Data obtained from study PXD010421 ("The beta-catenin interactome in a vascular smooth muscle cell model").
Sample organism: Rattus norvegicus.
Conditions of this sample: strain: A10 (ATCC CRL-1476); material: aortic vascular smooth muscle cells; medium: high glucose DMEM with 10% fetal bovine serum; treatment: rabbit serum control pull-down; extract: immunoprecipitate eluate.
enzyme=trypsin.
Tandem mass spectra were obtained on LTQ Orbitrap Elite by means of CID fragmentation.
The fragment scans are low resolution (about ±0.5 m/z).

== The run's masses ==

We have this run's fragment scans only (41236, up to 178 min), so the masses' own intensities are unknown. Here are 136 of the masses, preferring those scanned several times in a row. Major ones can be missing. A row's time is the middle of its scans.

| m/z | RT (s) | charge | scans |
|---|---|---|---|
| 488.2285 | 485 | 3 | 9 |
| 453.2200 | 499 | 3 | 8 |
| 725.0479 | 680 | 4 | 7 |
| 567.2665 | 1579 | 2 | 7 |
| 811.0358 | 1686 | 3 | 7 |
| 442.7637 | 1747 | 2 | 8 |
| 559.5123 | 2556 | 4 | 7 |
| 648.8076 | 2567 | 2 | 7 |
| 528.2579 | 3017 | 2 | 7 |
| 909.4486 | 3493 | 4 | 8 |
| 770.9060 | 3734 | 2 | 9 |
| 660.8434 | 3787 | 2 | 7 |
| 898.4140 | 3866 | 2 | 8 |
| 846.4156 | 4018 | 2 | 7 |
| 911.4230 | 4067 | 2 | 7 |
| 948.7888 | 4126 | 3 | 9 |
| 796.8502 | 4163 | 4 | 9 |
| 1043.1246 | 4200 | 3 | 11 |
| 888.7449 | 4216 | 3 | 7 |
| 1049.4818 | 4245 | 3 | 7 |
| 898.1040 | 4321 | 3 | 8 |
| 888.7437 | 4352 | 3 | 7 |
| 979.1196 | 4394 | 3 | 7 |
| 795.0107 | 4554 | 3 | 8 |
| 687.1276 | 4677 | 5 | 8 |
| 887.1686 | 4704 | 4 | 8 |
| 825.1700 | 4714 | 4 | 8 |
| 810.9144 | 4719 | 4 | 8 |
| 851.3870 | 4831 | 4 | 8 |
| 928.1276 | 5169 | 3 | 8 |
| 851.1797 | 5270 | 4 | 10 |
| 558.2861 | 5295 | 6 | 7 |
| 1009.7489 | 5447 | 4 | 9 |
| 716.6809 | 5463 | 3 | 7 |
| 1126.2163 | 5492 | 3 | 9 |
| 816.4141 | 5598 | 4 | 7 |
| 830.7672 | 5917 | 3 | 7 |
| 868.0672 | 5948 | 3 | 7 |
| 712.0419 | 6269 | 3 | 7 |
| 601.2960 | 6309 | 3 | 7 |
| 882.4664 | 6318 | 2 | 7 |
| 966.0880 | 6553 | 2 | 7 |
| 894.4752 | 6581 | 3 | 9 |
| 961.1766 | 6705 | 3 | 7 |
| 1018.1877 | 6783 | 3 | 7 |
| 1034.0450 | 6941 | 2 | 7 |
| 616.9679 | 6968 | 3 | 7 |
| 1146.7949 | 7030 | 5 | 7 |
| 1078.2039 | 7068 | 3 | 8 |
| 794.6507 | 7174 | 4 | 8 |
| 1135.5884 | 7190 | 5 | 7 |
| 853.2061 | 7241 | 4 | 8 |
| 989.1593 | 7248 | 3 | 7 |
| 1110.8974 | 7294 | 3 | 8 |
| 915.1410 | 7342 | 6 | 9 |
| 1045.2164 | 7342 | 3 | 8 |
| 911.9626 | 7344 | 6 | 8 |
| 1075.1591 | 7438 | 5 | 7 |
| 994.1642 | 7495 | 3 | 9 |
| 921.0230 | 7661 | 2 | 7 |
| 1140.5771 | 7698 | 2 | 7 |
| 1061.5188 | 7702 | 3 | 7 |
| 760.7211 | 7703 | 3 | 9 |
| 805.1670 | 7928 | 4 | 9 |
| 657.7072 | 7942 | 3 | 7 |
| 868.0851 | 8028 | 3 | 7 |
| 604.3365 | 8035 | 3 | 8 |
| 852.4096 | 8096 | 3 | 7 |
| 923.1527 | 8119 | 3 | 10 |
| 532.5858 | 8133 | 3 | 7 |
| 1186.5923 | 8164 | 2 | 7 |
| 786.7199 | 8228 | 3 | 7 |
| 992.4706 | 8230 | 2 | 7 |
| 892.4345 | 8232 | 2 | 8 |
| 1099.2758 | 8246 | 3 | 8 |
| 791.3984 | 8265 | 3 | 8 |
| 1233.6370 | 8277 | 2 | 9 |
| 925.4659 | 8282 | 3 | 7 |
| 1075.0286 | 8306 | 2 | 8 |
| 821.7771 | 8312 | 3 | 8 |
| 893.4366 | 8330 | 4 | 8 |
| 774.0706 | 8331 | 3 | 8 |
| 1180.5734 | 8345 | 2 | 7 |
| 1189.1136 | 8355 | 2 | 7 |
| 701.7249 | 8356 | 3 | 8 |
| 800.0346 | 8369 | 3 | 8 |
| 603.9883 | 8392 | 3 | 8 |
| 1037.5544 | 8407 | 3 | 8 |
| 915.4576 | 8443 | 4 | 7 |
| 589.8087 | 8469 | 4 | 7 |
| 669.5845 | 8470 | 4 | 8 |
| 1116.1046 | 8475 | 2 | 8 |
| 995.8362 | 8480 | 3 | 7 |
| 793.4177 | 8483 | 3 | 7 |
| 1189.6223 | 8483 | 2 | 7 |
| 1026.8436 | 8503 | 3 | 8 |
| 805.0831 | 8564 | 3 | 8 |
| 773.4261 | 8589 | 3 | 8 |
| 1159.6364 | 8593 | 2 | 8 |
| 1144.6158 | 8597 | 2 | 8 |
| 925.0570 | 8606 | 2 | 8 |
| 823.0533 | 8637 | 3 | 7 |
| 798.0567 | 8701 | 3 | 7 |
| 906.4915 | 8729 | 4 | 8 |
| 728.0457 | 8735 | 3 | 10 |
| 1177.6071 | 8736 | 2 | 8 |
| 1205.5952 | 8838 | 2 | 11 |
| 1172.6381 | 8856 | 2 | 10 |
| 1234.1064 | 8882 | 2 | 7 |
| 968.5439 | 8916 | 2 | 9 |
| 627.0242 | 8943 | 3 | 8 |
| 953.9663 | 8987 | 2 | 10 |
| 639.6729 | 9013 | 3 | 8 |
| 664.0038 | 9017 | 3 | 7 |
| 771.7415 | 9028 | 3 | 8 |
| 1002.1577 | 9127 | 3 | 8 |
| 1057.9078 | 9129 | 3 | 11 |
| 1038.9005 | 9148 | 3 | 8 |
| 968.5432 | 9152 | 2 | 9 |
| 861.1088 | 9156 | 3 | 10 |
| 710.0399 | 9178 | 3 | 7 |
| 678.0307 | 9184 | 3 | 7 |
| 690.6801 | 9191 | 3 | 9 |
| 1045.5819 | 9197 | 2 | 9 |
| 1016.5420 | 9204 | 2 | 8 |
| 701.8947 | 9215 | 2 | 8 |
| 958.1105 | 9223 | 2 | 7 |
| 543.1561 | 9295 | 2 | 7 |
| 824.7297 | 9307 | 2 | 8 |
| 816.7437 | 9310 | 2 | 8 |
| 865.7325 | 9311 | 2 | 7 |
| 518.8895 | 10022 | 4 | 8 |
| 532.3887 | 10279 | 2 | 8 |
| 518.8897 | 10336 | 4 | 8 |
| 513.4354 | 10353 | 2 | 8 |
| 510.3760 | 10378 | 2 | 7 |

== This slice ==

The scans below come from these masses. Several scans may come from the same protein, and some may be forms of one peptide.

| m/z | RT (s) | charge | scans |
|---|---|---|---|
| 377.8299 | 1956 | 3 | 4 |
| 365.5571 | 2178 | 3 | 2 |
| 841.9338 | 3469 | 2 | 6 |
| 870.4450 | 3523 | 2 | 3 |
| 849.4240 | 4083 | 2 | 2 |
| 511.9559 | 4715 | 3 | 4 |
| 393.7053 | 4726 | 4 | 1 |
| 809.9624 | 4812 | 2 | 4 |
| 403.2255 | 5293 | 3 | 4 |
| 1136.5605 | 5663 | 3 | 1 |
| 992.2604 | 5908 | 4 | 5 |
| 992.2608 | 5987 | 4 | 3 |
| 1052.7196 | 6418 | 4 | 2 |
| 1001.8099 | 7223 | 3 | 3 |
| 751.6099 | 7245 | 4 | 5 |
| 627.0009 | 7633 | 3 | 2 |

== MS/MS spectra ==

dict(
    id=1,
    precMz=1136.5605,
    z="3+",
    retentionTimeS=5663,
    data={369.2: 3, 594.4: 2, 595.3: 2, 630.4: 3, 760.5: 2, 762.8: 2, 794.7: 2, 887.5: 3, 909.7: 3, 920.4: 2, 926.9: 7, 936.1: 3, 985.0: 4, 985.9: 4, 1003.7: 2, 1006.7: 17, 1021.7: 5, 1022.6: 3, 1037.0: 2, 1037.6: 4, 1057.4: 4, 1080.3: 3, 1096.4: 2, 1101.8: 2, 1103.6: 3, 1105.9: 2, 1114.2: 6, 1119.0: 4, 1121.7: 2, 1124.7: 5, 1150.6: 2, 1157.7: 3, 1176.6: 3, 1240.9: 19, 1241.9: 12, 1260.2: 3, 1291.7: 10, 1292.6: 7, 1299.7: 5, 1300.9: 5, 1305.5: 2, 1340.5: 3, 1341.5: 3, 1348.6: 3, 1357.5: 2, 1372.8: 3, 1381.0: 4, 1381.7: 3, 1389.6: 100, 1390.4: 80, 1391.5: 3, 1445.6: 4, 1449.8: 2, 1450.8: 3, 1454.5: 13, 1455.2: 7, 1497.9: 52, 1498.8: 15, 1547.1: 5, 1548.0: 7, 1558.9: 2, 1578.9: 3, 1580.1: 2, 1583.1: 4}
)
Shortlist:
1) QDAVSEPVTPASLAALQ[+0.9840]SDVQPVGHDYVEEVR (confidence 0.45)
2) QDAVSEPVTPASLAALQSDVQ[+0.9840]PVGHDYVEEVR (confidence 0.45)
Source protein: Zinc finger RNA-binding protein (Zfr, Q562A2)
What each peak is for the first candidate:
* 630.4 = b6
* 985.9 = y17^2+
* 1006.7 = b10-18
* 1021.7 = y18^2+
* 1240.9 = y23^2+ or b25-18^2+
* 1291.7 = y24^2+
* 1299.7 = y11
* 1300.9 = y11 isotope
* 1348.6 = b14-18
* 1389.6 = y26^2+ or b27^2+
* 1454.5 = y27^2+
* 1497.9 = y28^2+

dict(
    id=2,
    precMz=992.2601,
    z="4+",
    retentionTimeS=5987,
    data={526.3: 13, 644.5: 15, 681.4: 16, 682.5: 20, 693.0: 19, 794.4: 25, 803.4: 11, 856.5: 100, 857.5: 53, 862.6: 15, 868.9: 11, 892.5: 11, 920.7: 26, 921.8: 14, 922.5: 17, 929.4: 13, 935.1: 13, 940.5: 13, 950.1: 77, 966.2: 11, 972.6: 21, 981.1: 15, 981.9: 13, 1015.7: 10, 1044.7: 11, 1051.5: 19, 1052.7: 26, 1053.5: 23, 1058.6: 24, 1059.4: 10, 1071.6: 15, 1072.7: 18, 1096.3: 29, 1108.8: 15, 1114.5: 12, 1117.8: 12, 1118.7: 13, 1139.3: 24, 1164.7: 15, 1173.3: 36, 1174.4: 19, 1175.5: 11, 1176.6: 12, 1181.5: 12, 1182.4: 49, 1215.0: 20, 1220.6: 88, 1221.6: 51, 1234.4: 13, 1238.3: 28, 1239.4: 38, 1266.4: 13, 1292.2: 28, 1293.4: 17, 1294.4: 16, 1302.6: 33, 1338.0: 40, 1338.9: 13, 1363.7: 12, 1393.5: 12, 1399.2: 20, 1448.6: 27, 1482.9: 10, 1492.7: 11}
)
Shortlist:
1) [+57.0215]-LHDEEIQELQAQIQEQHVQIDVDVSKPDLTAALR (confidence 0.35)
2) LH[+57.0215]DEEIQELQAQIQEQHVQIDVDVSKPDLTAALR (confidence 0.25)
3) LHDE[+57.0215]EIQELQAQIQEQHVQIDVDVSKPDLTAALR (confidence 0.10)
4) LHDEE[+57.0215]IQELQAQIQEQHVQIDVDVSKPDLTAALR (confidence 0.10)
Source protein: Vimentin (Vim, P31000), if the peptide is right
What each peak is for the first candidate:
* 526.3 = b8^2+
* 644.5 = y6
* 681.4 = b5
* 682.5 = b11^2+
* 693.0 = y13^2+
* 794.4 = b6
* 856.5 = y8
* 857.5 = y8 isotope
* 892.5 = y24^3+
* 920.7 = y17^2+
* 922.5 = b7
* 935.1 = y25^3+
* 1051.5 = b8
* 1058.6 = y28^3+
* 1071.6 = y10
* 1117.8 = y20^2+
* 1139.3 = y30^3+
* 1164.7 = b9
* 1220.6 = y32^3+
* 1234.4 = b20^2+
* 1238.3 = y22^2+
* 1302.6 = y23^2+
* 1338.0 = y24^2+
* 1363.7 = b11

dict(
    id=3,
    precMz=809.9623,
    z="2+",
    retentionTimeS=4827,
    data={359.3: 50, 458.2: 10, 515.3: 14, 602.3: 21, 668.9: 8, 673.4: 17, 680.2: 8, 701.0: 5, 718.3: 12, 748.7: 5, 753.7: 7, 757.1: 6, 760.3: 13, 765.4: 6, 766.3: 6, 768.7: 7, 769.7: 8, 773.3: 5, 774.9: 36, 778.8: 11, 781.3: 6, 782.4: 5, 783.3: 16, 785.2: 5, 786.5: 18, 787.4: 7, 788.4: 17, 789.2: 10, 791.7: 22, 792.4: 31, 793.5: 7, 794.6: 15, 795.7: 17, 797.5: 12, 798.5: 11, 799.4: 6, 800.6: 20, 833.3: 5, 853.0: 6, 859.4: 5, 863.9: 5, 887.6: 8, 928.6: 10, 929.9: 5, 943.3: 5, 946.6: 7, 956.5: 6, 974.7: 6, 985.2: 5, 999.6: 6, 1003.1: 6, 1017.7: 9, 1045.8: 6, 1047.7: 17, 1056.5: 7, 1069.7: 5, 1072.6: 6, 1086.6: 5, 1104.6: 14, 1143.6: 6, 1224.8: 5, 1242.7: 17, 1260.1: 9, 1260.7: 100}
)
Shortlist: not identified

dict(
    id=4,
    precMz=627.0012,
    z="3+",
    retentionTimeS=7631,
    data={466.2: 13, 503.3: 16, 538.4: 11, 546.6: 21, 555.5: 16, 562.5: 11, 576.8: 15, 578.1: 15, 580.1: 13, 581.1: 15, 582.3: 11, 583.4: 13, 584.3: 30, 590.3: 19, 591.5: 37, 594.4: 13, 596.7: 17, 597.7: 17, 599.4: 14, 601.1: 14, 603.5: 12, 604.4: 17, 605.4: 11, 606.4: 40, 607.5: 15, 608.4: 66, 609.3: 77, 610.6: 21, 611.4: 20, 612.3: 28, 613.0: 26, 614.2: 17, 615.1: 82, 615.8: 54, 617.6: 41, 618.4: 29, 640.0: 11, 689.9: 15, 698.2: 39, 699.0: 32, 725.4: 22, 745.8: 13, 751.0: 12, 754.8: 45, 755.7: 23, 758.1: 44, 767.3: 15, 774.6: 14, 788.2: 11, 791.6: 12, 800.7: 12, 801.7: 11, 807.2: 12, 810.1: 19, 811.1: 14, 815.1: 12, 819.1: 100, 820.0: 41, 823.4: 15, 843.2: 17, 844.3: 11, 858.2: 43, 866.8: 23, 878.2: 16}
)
Shortlist: no confident match

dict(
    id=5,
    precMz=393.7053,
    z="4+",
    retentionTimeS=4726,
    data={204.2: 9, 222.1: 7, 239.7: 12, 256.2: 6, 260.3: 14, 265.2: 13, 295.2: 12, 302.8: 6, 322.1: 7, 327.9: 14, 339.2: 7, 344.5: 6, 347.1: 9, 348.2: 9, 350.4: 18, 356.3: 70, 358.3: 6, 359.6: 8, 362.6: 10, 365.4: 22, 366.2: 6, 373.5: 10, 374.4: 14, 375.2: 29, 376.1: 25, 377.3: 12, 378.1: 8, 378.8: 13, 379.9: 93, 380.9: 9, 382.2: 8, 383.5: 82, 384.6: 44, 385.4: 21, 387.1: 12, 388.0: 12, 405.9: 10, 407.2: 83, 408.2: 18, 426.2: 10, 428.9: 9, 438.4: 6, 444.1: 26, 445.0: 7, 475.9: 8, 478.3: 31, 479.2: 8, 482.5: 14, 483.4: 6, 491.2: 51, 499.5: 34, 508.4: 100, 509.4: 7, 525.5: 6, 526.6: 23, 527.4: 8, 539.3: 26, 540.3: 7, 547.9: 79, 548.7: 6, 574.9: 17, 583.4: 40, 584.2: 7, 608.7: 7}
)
Shortlist:
1) KVESLQEEIAFLK with a calcium ion in place of two protons (+37.947 Da); the site is not settled (confidence 0.90)
Source protein: Vimentin (Vim, P31000)
What each peak is:
* 260.3 = y2
* 339.2 = b3-18
* 379.9 = y6^2+
* 407.2 = y3
* 408.2 = y3 isotope
* 426.2 = b4-18
* 444.1 = b4 or y7^2+
* 478.3 = y4
* 479.2 = y4 isotope
* 491.2 = b8^2+
* 508.4 = y8^2+
* 547.9 = b9^2+
* 583.4 = b10^2+

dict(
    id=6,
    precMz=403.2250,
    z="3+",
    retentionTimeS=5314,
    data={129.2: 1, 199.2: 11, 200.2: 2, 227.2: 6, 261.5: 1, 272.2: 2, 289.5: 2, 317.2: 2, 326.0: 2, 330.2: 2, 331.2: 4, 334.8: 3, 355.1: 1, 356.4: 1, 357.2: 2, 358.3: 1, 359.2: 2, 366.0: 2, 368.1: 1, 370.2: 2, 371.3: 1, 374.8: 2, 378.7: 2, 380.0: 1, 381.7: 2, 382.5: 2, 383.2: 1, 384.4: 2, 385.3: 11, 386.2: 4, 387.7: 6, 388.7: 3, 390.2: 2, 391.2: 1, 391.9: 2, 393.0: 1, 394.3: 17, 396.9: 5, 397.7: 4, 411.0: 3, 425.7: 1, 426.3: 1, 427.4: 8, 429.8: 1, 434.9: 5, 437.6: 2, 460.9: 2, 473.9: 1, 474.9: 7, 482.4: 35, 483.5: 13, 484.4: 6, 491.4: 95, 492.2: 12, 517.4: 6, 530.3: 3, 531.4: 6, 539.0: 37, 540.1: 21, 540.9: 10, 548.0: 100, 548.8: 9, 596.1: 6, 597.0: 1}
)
Shortlist:
1) ILLAELEQLK with a calcium ion in place of two protons (+37.947 Da); the site is not settled (confidence 0.90)
Source protein: Vimentin (Vim, P31000)
What each peak is:
* 199.2 = a2
* 227.2 = b2
* 334.8 = y5^2+
* 370.2 = y3-18
* 434.9 = y7^2+
* 482.4 = y8-18^2+
* 491.4 = y8^2+
* 539.0 = y9-18^2+
* 548.0 = y9^2+

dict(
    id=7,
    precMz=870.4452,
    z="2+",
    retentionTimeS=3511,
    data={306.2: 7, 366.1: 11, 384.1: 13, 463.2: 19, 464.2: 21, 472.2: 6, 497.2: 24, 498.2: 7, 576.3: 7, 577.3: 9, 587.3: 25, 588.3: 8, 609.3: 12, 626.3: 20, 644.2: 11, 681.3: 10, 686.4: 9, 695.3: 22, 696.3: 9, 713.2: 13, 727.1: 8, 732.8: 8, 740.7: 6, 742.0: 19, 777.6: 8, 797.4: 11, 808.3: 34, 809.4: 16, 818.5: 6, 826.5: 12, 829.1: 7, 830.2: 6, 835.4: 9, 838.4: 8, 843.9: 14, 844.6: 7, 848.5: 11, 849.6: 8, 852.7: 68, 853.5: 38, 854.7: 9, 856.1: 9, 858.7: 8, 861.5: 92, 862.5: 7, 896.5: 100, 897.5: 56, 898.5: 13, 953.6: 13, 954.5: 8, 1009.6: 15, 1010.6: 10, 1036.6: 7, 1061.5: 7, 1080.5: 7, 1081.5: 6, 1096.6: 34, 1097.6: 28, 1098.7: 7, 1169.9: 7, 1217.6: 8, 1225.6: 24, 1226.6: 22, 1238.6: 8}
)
Shortlist:
1) E[+57.0215]TNLESLPLVDTHSK (confidence 0.60)
2) [+57.0215]-ETNLESLPLVDTHSK (confidence 0.25)
Source protein: Vimentin (Vim, P31000)
What each peak is for the first candidate:
* 384.1 = b3-18
* 472.2 = y4
* 497.2 = b4-18
* 587.3 = y5
* 588.3 = y5 isotope
* 626.3 = b5-18
* 644.2 = b5
* 686.4 = y6
* 713.2 = b6-18
* 727.1 = y13^2+
* 777.6 = y14^2+
* 797.4 = b14^2+
* 826.5 = b7-18
* 844.6 = b7
* 861.5 = precursor-18^2+
* 896.5 = y8
* 897.5 = y8 isotope
* 1009.6 = y9
* 1010.6 = y9 isotope
* 1036.6 = b9-18
* 1096.6 = y10
* 1097.6 = y10 isotope
* 1225.6 = y11
* 1226.6 = y11 isotope

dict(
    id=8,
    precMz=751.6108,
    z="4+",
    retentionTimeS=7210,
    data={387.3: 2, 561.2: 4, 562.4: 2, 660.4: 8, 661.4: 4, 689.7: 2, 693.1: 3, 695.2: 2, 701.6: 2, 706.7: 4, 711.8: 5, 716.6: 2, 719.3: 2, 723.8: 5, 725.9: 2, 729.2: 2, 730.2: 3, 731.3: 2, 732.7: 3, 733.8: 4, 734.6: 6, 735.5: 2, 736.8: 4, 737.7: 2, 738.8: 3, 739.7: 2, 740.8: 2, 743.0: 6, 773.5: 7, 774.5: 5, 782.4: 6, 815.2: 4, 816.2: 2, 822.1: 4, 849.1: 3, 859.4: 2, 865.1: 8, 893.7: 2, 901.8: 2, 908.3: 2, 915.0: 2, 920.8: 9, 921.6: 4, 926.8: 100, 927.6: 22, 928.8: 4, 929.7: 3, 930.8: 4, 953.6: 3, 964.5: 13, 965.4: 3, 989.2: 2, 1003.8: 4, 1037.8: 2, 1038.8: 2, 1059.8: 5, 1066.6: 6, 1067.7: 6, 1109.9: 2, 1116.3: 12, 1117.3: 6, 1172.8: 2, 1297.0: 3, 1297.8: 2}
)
Shortlist:
1) ILGQEGDASYLASEISTWDGVIVTPSEK with a potassium ion in place of a proton (+37.956 Da); the site is not settled (confidence 0.40)
Source protein: Interleukin enhancer-binding factor 2 (Ilf2, Q7TP98), if the peptide is right
What each peak is:
* 561.2 = y5
* 660.4 = y6
* 661.4 = y6 isotope
* 773.5 = y7
* 893.7 = y16^2+
* 920.8 = y17-17^2+
* 1116.3 = b21^2+

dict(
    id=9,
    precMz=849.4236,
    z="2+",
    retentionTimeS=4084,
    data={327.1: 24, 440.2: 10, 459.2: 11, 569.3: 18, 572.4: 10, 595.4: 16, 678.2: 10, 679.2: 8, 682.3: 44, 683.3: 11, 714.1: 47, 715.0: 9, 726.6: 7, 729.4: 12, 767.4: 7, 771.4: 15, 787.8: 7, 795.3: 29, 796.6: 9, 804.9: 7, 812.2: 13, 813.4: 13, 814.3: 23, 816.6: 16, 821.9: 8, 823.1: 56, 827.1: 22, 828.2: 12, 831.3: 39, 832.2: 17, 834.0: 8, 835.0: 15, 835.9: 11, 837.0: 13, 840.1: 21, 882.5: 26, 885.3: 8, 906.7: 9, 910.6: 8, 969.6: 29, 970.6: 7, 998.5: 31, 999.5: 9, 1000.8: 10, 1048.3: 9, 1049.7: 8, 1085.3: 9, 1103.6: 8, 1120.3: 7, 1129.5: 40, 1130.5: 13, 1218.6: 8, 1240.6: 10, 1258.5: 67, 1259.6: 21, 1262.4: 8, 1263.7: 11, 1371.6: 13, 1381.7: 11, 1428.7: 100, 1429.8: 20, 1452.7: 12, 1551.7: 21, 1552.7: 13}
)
Shortlist:
1) [+57.0215]-VIGIEC[+57.0215]SSISDYAVK (confidence 0.90)
Source protein: Protein arginine N-methyltransferase 1 (Prmt1, Q63009)
What each peak is:
* 327.1 = b3
* 440.2 = b4
* 569.3 = b5
* 595.4 = y5
* 682.3 = y6
* 683.3 = y6 isotope
* 729.4 = b6
* 771.4 = y14^2+
* 795.3 = y7
* 882.5 = y8
* 885.3 = b8-18
* 969.6 = y9
* 970.6 = y9 isotope
* 998.5 = b9-18
* 999.5 = b9-18 isotope
* 1103.6 = b10
* 1129.5 = y10
* 1130.5 = y10 isotope
* 1218.6 = b11
* 1258.5 = y11
* 1259.6 = y11 isotope
* 1371.6 = y12
* 1381.7 = b12
* 1428.7 = y13
* 1429.8 = y13 isotope
* 1452.7 = b13
* 1551.7 = b14
* 1552.7 = b14 isotope

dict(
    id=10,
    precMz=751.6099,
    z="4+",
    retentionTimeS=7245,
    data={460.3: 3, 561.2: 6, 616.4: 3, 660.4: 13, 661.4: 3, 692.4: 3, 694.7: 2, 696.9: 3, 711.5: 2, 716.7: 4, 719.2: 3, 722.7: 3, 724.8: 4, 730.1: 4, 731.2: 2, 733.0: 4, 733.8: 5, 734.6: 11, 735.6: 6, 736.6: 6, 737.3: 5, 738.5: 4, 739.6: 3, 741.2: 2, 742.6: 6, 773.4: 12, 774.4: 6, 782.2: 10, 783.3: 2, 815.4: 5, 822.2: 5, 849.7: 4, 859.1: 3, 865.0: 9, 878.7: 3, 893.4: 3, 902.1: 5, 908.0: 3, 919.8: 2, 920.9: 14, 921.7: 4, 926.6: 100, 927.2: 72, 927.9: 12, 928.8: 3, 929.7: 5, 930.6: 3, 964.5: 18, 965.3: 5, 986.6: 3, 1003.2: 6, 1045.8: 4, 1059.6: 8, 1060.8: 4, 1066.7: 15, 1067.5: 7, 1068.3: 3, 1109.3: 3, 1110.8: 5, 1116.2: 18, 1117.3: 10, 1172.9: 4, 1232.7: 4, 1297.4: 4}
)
Shortlist:
1) ILGQEGDASYLASEISTWDGVIVTPSEK with a calcium ion in place of two protons (+37.947 Da) (unlocalised) (confidence 0.40)
Source protein: Interleukin enhancer-binding factor 2 (Ilf2, Q7TP98), if the peptide is right
What each peak is:
* 460.3 = y4
* 561.2 = y5
* 660.4 = y6
* 661.4 = y6 isotope
* 773.4 = y7
* 774.4 = y7 isotope
* 893.4 = y16^2+
* 1066.7 = b20^2+
* 1116.2 = b21^2+

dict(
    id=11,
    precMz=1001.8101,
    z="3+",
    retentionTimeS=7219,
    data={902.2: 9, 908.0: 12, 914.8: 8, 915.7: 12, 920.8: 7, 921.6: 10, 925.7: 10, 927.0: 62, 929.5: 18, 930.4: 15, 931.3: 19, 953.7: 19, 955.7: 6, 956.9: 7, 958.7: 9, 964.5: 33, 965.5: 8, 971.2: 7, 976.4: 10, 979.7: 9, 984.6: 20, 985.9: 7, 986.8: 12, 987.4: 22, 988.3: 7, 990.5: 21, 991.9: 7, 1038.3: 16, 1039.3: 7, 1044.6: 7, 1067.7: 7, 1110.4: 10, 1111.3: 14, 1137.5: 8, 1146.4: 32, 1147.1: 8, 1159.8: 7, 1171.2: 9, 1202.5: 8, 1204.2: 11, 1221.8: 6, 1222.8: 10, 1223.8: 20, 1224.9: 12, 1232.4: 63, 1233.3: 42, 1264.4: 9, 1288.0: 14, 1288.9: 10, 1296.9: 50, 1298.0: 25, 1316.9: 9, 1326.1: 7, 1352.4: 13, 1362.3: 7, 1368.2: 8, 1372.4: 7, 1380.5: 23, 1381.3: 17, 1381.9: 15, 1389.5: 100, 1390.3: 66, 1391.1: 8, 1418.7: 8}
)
Shortlist: no reliable match

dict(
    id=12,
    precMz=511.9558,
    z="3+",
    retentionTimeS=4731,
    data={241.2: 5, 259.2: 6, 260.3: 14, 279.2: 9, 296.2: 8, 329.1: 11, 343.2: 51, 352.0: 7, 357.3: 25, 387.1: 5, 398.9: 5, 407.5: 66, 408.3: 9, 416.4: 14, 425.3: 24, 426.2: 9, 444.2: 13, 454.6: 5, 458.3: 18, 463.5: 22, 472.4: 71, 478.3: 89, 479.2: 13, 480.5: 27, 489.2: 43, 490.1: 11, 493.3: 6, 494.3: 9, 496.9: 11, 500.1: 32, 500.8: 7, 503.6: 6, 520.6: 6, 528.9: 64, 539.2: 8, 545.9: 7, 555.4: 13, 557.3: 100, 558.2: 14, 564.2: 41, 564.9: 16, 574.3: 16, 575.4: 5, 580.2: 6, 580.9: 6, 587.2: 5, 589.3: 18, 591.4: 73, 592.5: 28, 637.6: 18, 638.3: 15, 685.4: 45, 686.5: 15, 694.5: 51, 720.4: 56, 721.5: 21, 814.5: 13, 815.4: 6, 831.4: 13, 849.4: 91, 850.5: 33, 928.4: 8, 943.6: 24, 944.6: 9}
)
Compared with scan 5, the neutral mass is about 37.95 Da lighter. The peaks in common include scan 5's y2 and y4. Moved by the same mass, divided by the ion's charge: scan 5's b8^2+ to 472.4, b9^2+ to 528.9, b10^2+ to 564.2, y8^2+ to 489.2.
Shortlist:
1) KVESLQEEIAFLK (confidence 0.99)
Source protein: Vimentin (Vim, P31000)
What each peak is:
* 260.3 = y2
* 279.2 = b5^2+
* 296.2 = y5^2+
* 329.1 = a3
* 343.2 = b6^2+
* 357.3 = b3
* 398.9 = b7-18^2+
* 407.5 = y3 or b7^2+
* 425.3 = y7^2+
* 444.2 = b4
* 472.4 = b8^2+
* 478.3 = y4
* 479.2 = y4 isotope
* 489.2 = y8^2+
* 528.9 = b9^2+
* 539.2 = b5-18
* 545.9 = y9^2+
* 555.4 = b10-18^2+
* 557.3 = b5
* 558.2 = b5 isotope
* 564.2 = b10^2+
* 574.3 = y5-17
* 575.4 = y5-17 isotope
* 589.3 = y10^2+
* 591.4 = y5
* 592.5 = y5 isotope
* 638.3 = b11^2+
* 685.4 = b6
* 686.5 = b6 isotope
* 694.5 = b12^2+
* 720.4 = y6
* 721.5 = y6 isotope
* 814.5 = b7
* 815.4 = b7 isotope
* 831.4 = y7-18
* 849.4 = y7
* 850.5 = y7 isotope
* 943.6 = b8
* 944.6 = b8 isotope

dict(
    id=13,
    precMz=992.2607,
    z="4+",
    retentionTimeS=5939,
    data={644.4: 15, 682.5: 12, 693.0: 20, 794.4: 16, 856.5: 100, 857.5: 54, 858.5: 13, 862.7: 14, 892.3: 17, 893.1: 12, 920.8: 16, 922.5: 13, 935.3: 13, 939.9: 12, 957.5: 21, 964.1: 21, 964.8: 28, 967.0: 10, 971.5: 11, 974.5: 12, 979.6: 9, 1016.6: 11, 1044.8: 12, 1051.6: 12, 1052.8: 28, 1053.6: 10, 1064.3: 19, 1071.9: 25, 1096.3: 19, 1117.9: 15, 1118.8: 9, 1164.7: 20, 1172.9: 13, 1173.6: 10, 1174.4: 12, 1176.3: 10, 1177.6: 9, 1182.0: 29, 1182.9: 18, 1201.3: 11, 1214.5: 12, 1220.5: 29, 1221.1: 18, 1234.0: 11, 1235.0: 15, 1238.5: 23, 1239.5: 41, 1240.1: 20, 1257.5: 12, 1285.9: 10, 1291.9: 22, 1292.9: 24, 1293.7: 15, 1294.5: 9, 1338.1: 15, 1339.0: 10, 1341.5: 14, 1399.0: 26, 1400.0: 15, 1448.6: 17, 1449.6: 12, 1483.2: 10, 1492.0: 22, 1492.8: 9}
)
Shortlist:
1) [+57.0215]-LHDEEIQELQAQIQEQHVQIDVDVSKPDLTAALR (confidence 0.35)
2) LH[+57.0215]DEEIQELQAQIQEQHVQIDVDVSKPDLTAALR (confidence 0.15)
3) LHDE[+57.0215]EIQELQAQIQEQHVQIDVDVSKPDLTAALR (confidence 0.05)
4) LHDEE[+57.0215]IQELQAQIQEQHVQIDVDVSKPDLTAALR (confidence 0.05)
Source protein: Vimentin (Vim, P31000), if the peptide is right
What each peak is for the first candidate:
* 644.4 = y6
* 682.5 = b11^2+
* 856.5 = y8
* 857.5 = y8 isotope
* 920.8 = y17^2+
* 922.5 = b7
* 1051.6 = b8
* 1064.3 = b17^2+
* 1071.9 = y10
* 1117.9 = y20^2+
* 1164.7 = b9
* 1182.0 = y21^2+
* 1238.5 = y22^2+
* 1285.9 = y12
* 1291.9 = b21^2+
* 1292.9 = b10
* 1293.7 = b10 isotope
* 1338.1 = y24^2+
* 1341.5 = b22^2+
* 1399.0 = b23^2+
* 1448.6 = b24^2+
* 1492.0 = b12 or b25^2+

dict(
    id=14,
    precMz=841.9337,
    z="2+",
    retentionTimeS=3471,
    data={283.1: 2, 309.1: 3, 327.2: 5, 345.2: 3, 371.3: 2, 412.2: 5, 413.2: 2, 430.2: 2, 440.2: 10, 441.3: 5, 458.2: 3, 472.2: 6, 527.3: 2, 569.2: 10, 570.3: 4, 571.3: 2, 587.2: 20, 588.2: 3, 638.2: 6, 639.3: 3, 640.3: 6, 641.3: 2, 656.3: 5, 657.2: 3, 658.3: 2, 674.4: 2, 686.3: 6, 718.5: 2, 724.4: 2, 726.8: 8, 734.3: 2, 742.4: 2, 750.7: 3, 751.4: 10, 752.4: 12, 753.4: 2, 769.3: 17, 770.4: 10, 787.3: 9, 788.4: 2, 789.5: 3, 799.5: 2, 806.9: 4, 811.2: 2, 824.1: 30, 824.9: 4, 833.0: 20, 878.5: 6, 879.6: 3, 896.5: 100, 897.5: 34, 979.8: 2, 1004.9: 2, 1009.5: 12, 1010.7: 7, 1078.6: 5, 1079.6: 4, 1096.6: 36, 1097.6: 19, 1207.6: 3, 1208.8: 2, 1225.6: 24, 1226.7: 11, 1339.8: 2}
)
Shortlist:
1) ETNLESLPLVDTHSK (confidence 0.99)
Source protein: Vimentin (Vim, P31000)
What each peak is:
* 327.2 = b3-18
* 345.2 = b3
* 371.3 = y3
* 440.2 = b4-18
* 458.2 = b4
* 472.2 = y4
* 569.2 = b5-18 or y5-18
* 587.2 = y5 or b5
* 656.3 = b6-18
* 674.4 = b6
* 686.3 = y6
* 726.8 = y13^2+
* 769.3 = b7-18
* 787.3 = b7
* 788.4 = b7 isotope
* 799.5 = y7
* 833.0 = precursor-18^2+
* 878.5 = y8-18
* 879.6 = y8-18 isotope
* 896.5 = y8
* 897.5 = y8 isotope
* 1009.5 = y9
* 1010.7 = y9 isotope
* 1096.6 = y10
* 1097.6 = y10 isotope
* 1207.6 = y11-18
* 1208.8 = y11-18 isotope
* 1225.6 = y11
* 1226.7 = y11 isotope

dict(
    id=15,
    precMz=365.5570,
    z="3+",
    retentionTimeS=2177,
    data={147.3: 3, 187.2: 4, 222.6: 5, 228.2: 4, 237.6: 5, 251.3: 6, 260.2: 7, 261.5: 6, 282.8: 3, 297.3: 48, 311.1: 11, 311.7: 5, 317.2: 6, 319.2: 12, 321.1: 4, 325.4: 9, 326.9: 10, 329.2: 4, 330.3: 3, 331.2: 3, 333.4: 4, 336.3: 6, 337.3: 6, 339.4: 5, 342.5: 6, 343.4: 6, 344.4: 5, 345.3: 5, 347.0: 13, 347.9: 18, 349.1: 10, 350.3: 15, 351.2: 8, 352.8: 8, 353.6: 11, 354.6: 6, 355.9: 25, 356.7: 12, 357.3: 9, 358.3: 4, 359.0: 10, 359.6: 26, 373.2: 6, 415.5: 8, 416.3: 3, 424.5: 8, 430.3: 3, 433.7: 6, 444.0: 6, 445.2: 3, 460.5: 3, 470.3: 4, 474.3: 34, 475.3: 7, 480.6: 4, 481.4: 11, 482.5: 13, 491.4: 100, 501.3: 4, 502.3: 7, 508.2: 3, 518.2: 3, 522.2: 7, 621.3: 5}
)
Shortlist:
1) LDH[+57.0215]VVTIIK (confidence 0.60)
Source protein: Protein arginine N-methyltransferase 1 (Prmt1, Q63009), if the peptide is right
What each peak is:
* 260.2 = y2
* 311.1 = b5^2+
* 359.6 = precursor-18^3+
* 373.2 = y3
* 474.3 = y4
* 475.3 = y4 isotope
* 482.5 = y8-18^2+
* 491.4 = y8^2+
* 522.2 = b4
* 621.3 = b5

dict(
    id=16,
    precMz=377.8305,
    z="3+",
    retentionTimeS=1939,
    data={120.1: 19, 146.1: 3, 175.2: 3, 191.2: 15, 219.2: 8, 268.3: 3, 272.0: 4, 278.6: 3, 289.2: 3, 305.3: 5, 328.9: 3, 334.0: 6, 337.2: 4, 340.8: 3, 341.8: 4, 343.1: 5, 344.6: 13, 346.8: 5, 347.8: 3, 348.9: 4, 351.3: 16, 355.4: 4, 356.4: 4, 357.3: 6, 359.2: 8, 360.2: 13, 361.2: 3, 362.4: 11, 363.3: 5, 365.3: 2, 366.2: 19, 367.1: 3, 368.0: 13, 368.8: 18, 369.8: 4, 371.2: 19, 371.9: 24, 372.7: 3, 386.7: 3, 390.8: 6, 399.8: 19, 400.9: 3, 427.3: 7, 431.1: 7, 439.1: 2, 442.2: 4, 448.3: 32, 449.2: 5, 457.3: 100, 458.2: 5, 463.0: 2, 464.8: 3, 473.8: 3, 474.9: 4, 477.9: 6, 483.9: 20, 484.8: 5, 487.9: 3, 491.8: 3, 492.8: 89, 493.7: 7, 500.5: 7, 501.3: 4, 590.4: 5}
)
Shortlist: no peptide assigned

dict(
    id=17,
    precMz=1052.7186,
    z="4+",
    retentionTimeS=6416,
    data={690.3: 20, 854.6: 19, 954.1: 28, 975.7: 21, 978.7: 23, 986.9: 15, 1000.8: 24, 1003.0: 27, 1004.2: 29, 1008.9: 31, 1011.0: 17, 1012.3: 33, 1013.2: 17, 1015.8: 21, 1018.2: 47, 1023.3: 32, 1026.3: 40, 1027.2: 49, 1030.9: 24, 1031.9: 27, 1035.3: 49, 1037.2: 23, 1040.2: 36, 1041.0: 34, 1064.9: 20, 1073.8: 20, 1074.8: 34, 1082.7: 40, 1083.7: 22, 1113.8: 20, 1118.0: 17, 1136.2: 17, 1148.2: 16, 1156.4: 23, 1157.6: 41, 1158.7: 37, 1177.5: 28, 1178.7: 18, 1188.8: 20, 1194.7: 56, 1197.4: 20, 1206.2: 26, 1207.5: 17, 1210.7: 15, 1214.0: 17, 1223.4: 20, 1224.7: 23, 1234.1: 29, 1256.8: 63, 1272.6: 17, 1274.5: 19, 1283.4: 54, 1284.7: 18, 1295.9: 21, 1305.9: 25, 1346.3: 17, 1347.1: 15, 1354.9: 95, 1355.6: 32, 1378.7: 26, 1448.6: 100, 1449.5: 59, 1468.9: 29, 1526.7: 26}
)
Shortlist:
1) DYGPRPDADSESDN[+0.9840]SDNNTIFVQGLGEGVSTDQVGEFFK (confidence 0.30)
2) DYGPRPDADSESDNSDN[+0.9840]NTIFVQGLGEGVSTDQVGEFFK (confidence 0.25)
3) DYGPRPDADSESDNSDNN[+0.9840]TIFVQGLGEGVSTDQVGEFFK (confidence 0.20)
Source protein: TATA-box binding protein associated factor 15 (Taf15, B2RYG5), if the peptide is right
What each peak is for the first candidate:
* 854.6 = y7
* 1157.6 = y10
* 1158.7 = y10 isotope
* 1197.4 = b22-18^2+
* 1206.2 = b22^2+
* 1256.8 = y11
* 1346.3 = b25-18^2+
* 1448.6 = b27^2+

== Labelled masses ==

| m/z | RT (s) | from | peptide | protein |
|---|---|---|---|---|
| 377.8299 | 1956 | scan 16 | unlabelled | - |
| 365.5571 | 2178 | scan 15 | LDH[+57.0215]VVTIIK (uncertain) | Prmt1, if the peptide is right |
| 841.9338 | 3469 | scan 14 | ETNLESLPLVDTHSK | Vim |
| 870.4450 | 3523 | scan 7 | E[+57.0215]TNLESLPLVDTHSK (site uncertain) | Vim |
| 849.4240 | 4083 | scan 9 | [+57.0215]-VIGIEC[+57.0215]SSISDYAVK | Prmt1 |
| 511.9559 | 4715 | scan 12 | KVESLQEEIAFLK | Vim |
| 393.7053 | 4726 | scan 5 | KVESLQEEIAFLK and a calcium ion in place of two protons (+37.947 Da), position not fixed by the fragments | Vim |
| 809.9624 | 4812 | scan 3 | unlabelled | - |
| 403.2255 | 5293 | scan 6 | ILLAELEQLK + a calcium ion in place of two protons (+37.947 Da) (site open) | Vim |
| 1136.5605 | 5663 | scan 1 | QDAVSEPVTPASLAALQ[+0.9840]SDVQPVGHDYVEEVR (site uncertain) | Zfr |
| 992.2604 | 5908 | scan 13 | [+57.0215]-LHDEEIQELQAQIQEQHVQIDVDVSKPDLTAALR (only a guess) | Vim, if the peptide is right |
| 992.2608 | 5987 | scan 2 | [+57.0215]-LHDEEIQELQAQIQEQHVQIDVDVSKPDLTAALR (only a guess) | Vim, if the peptide is right |
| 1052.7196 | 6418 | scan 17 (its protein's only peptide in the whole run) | DYGPRPDADSESDN[+0.9840]SDNNTIFVQGLGEGVSTDQVGEFFK (only a guess) | Taf15, if the peptide is right (rests on one peptide) |
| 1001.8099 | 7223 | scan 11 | unlabelled | - |
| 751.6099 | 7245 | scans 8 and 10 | ILGQEGDASYLASEISTWDGVIVTPSEK plus a calcium ion in place of two protons (+37.947 Da), site not determined (only a guess) | Ilf2, if the peptide is right |
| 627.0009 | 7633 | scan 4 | unlabelled | - |

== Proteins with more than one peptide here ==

- Scans 5, 6, 7, 12 and 14: 3 peptides of Vimentin (Vim, P31000). These scans cover residues 130-139, 223-235 and 425-439 of its 466 residues. Scans 2 and 13 may belong here too.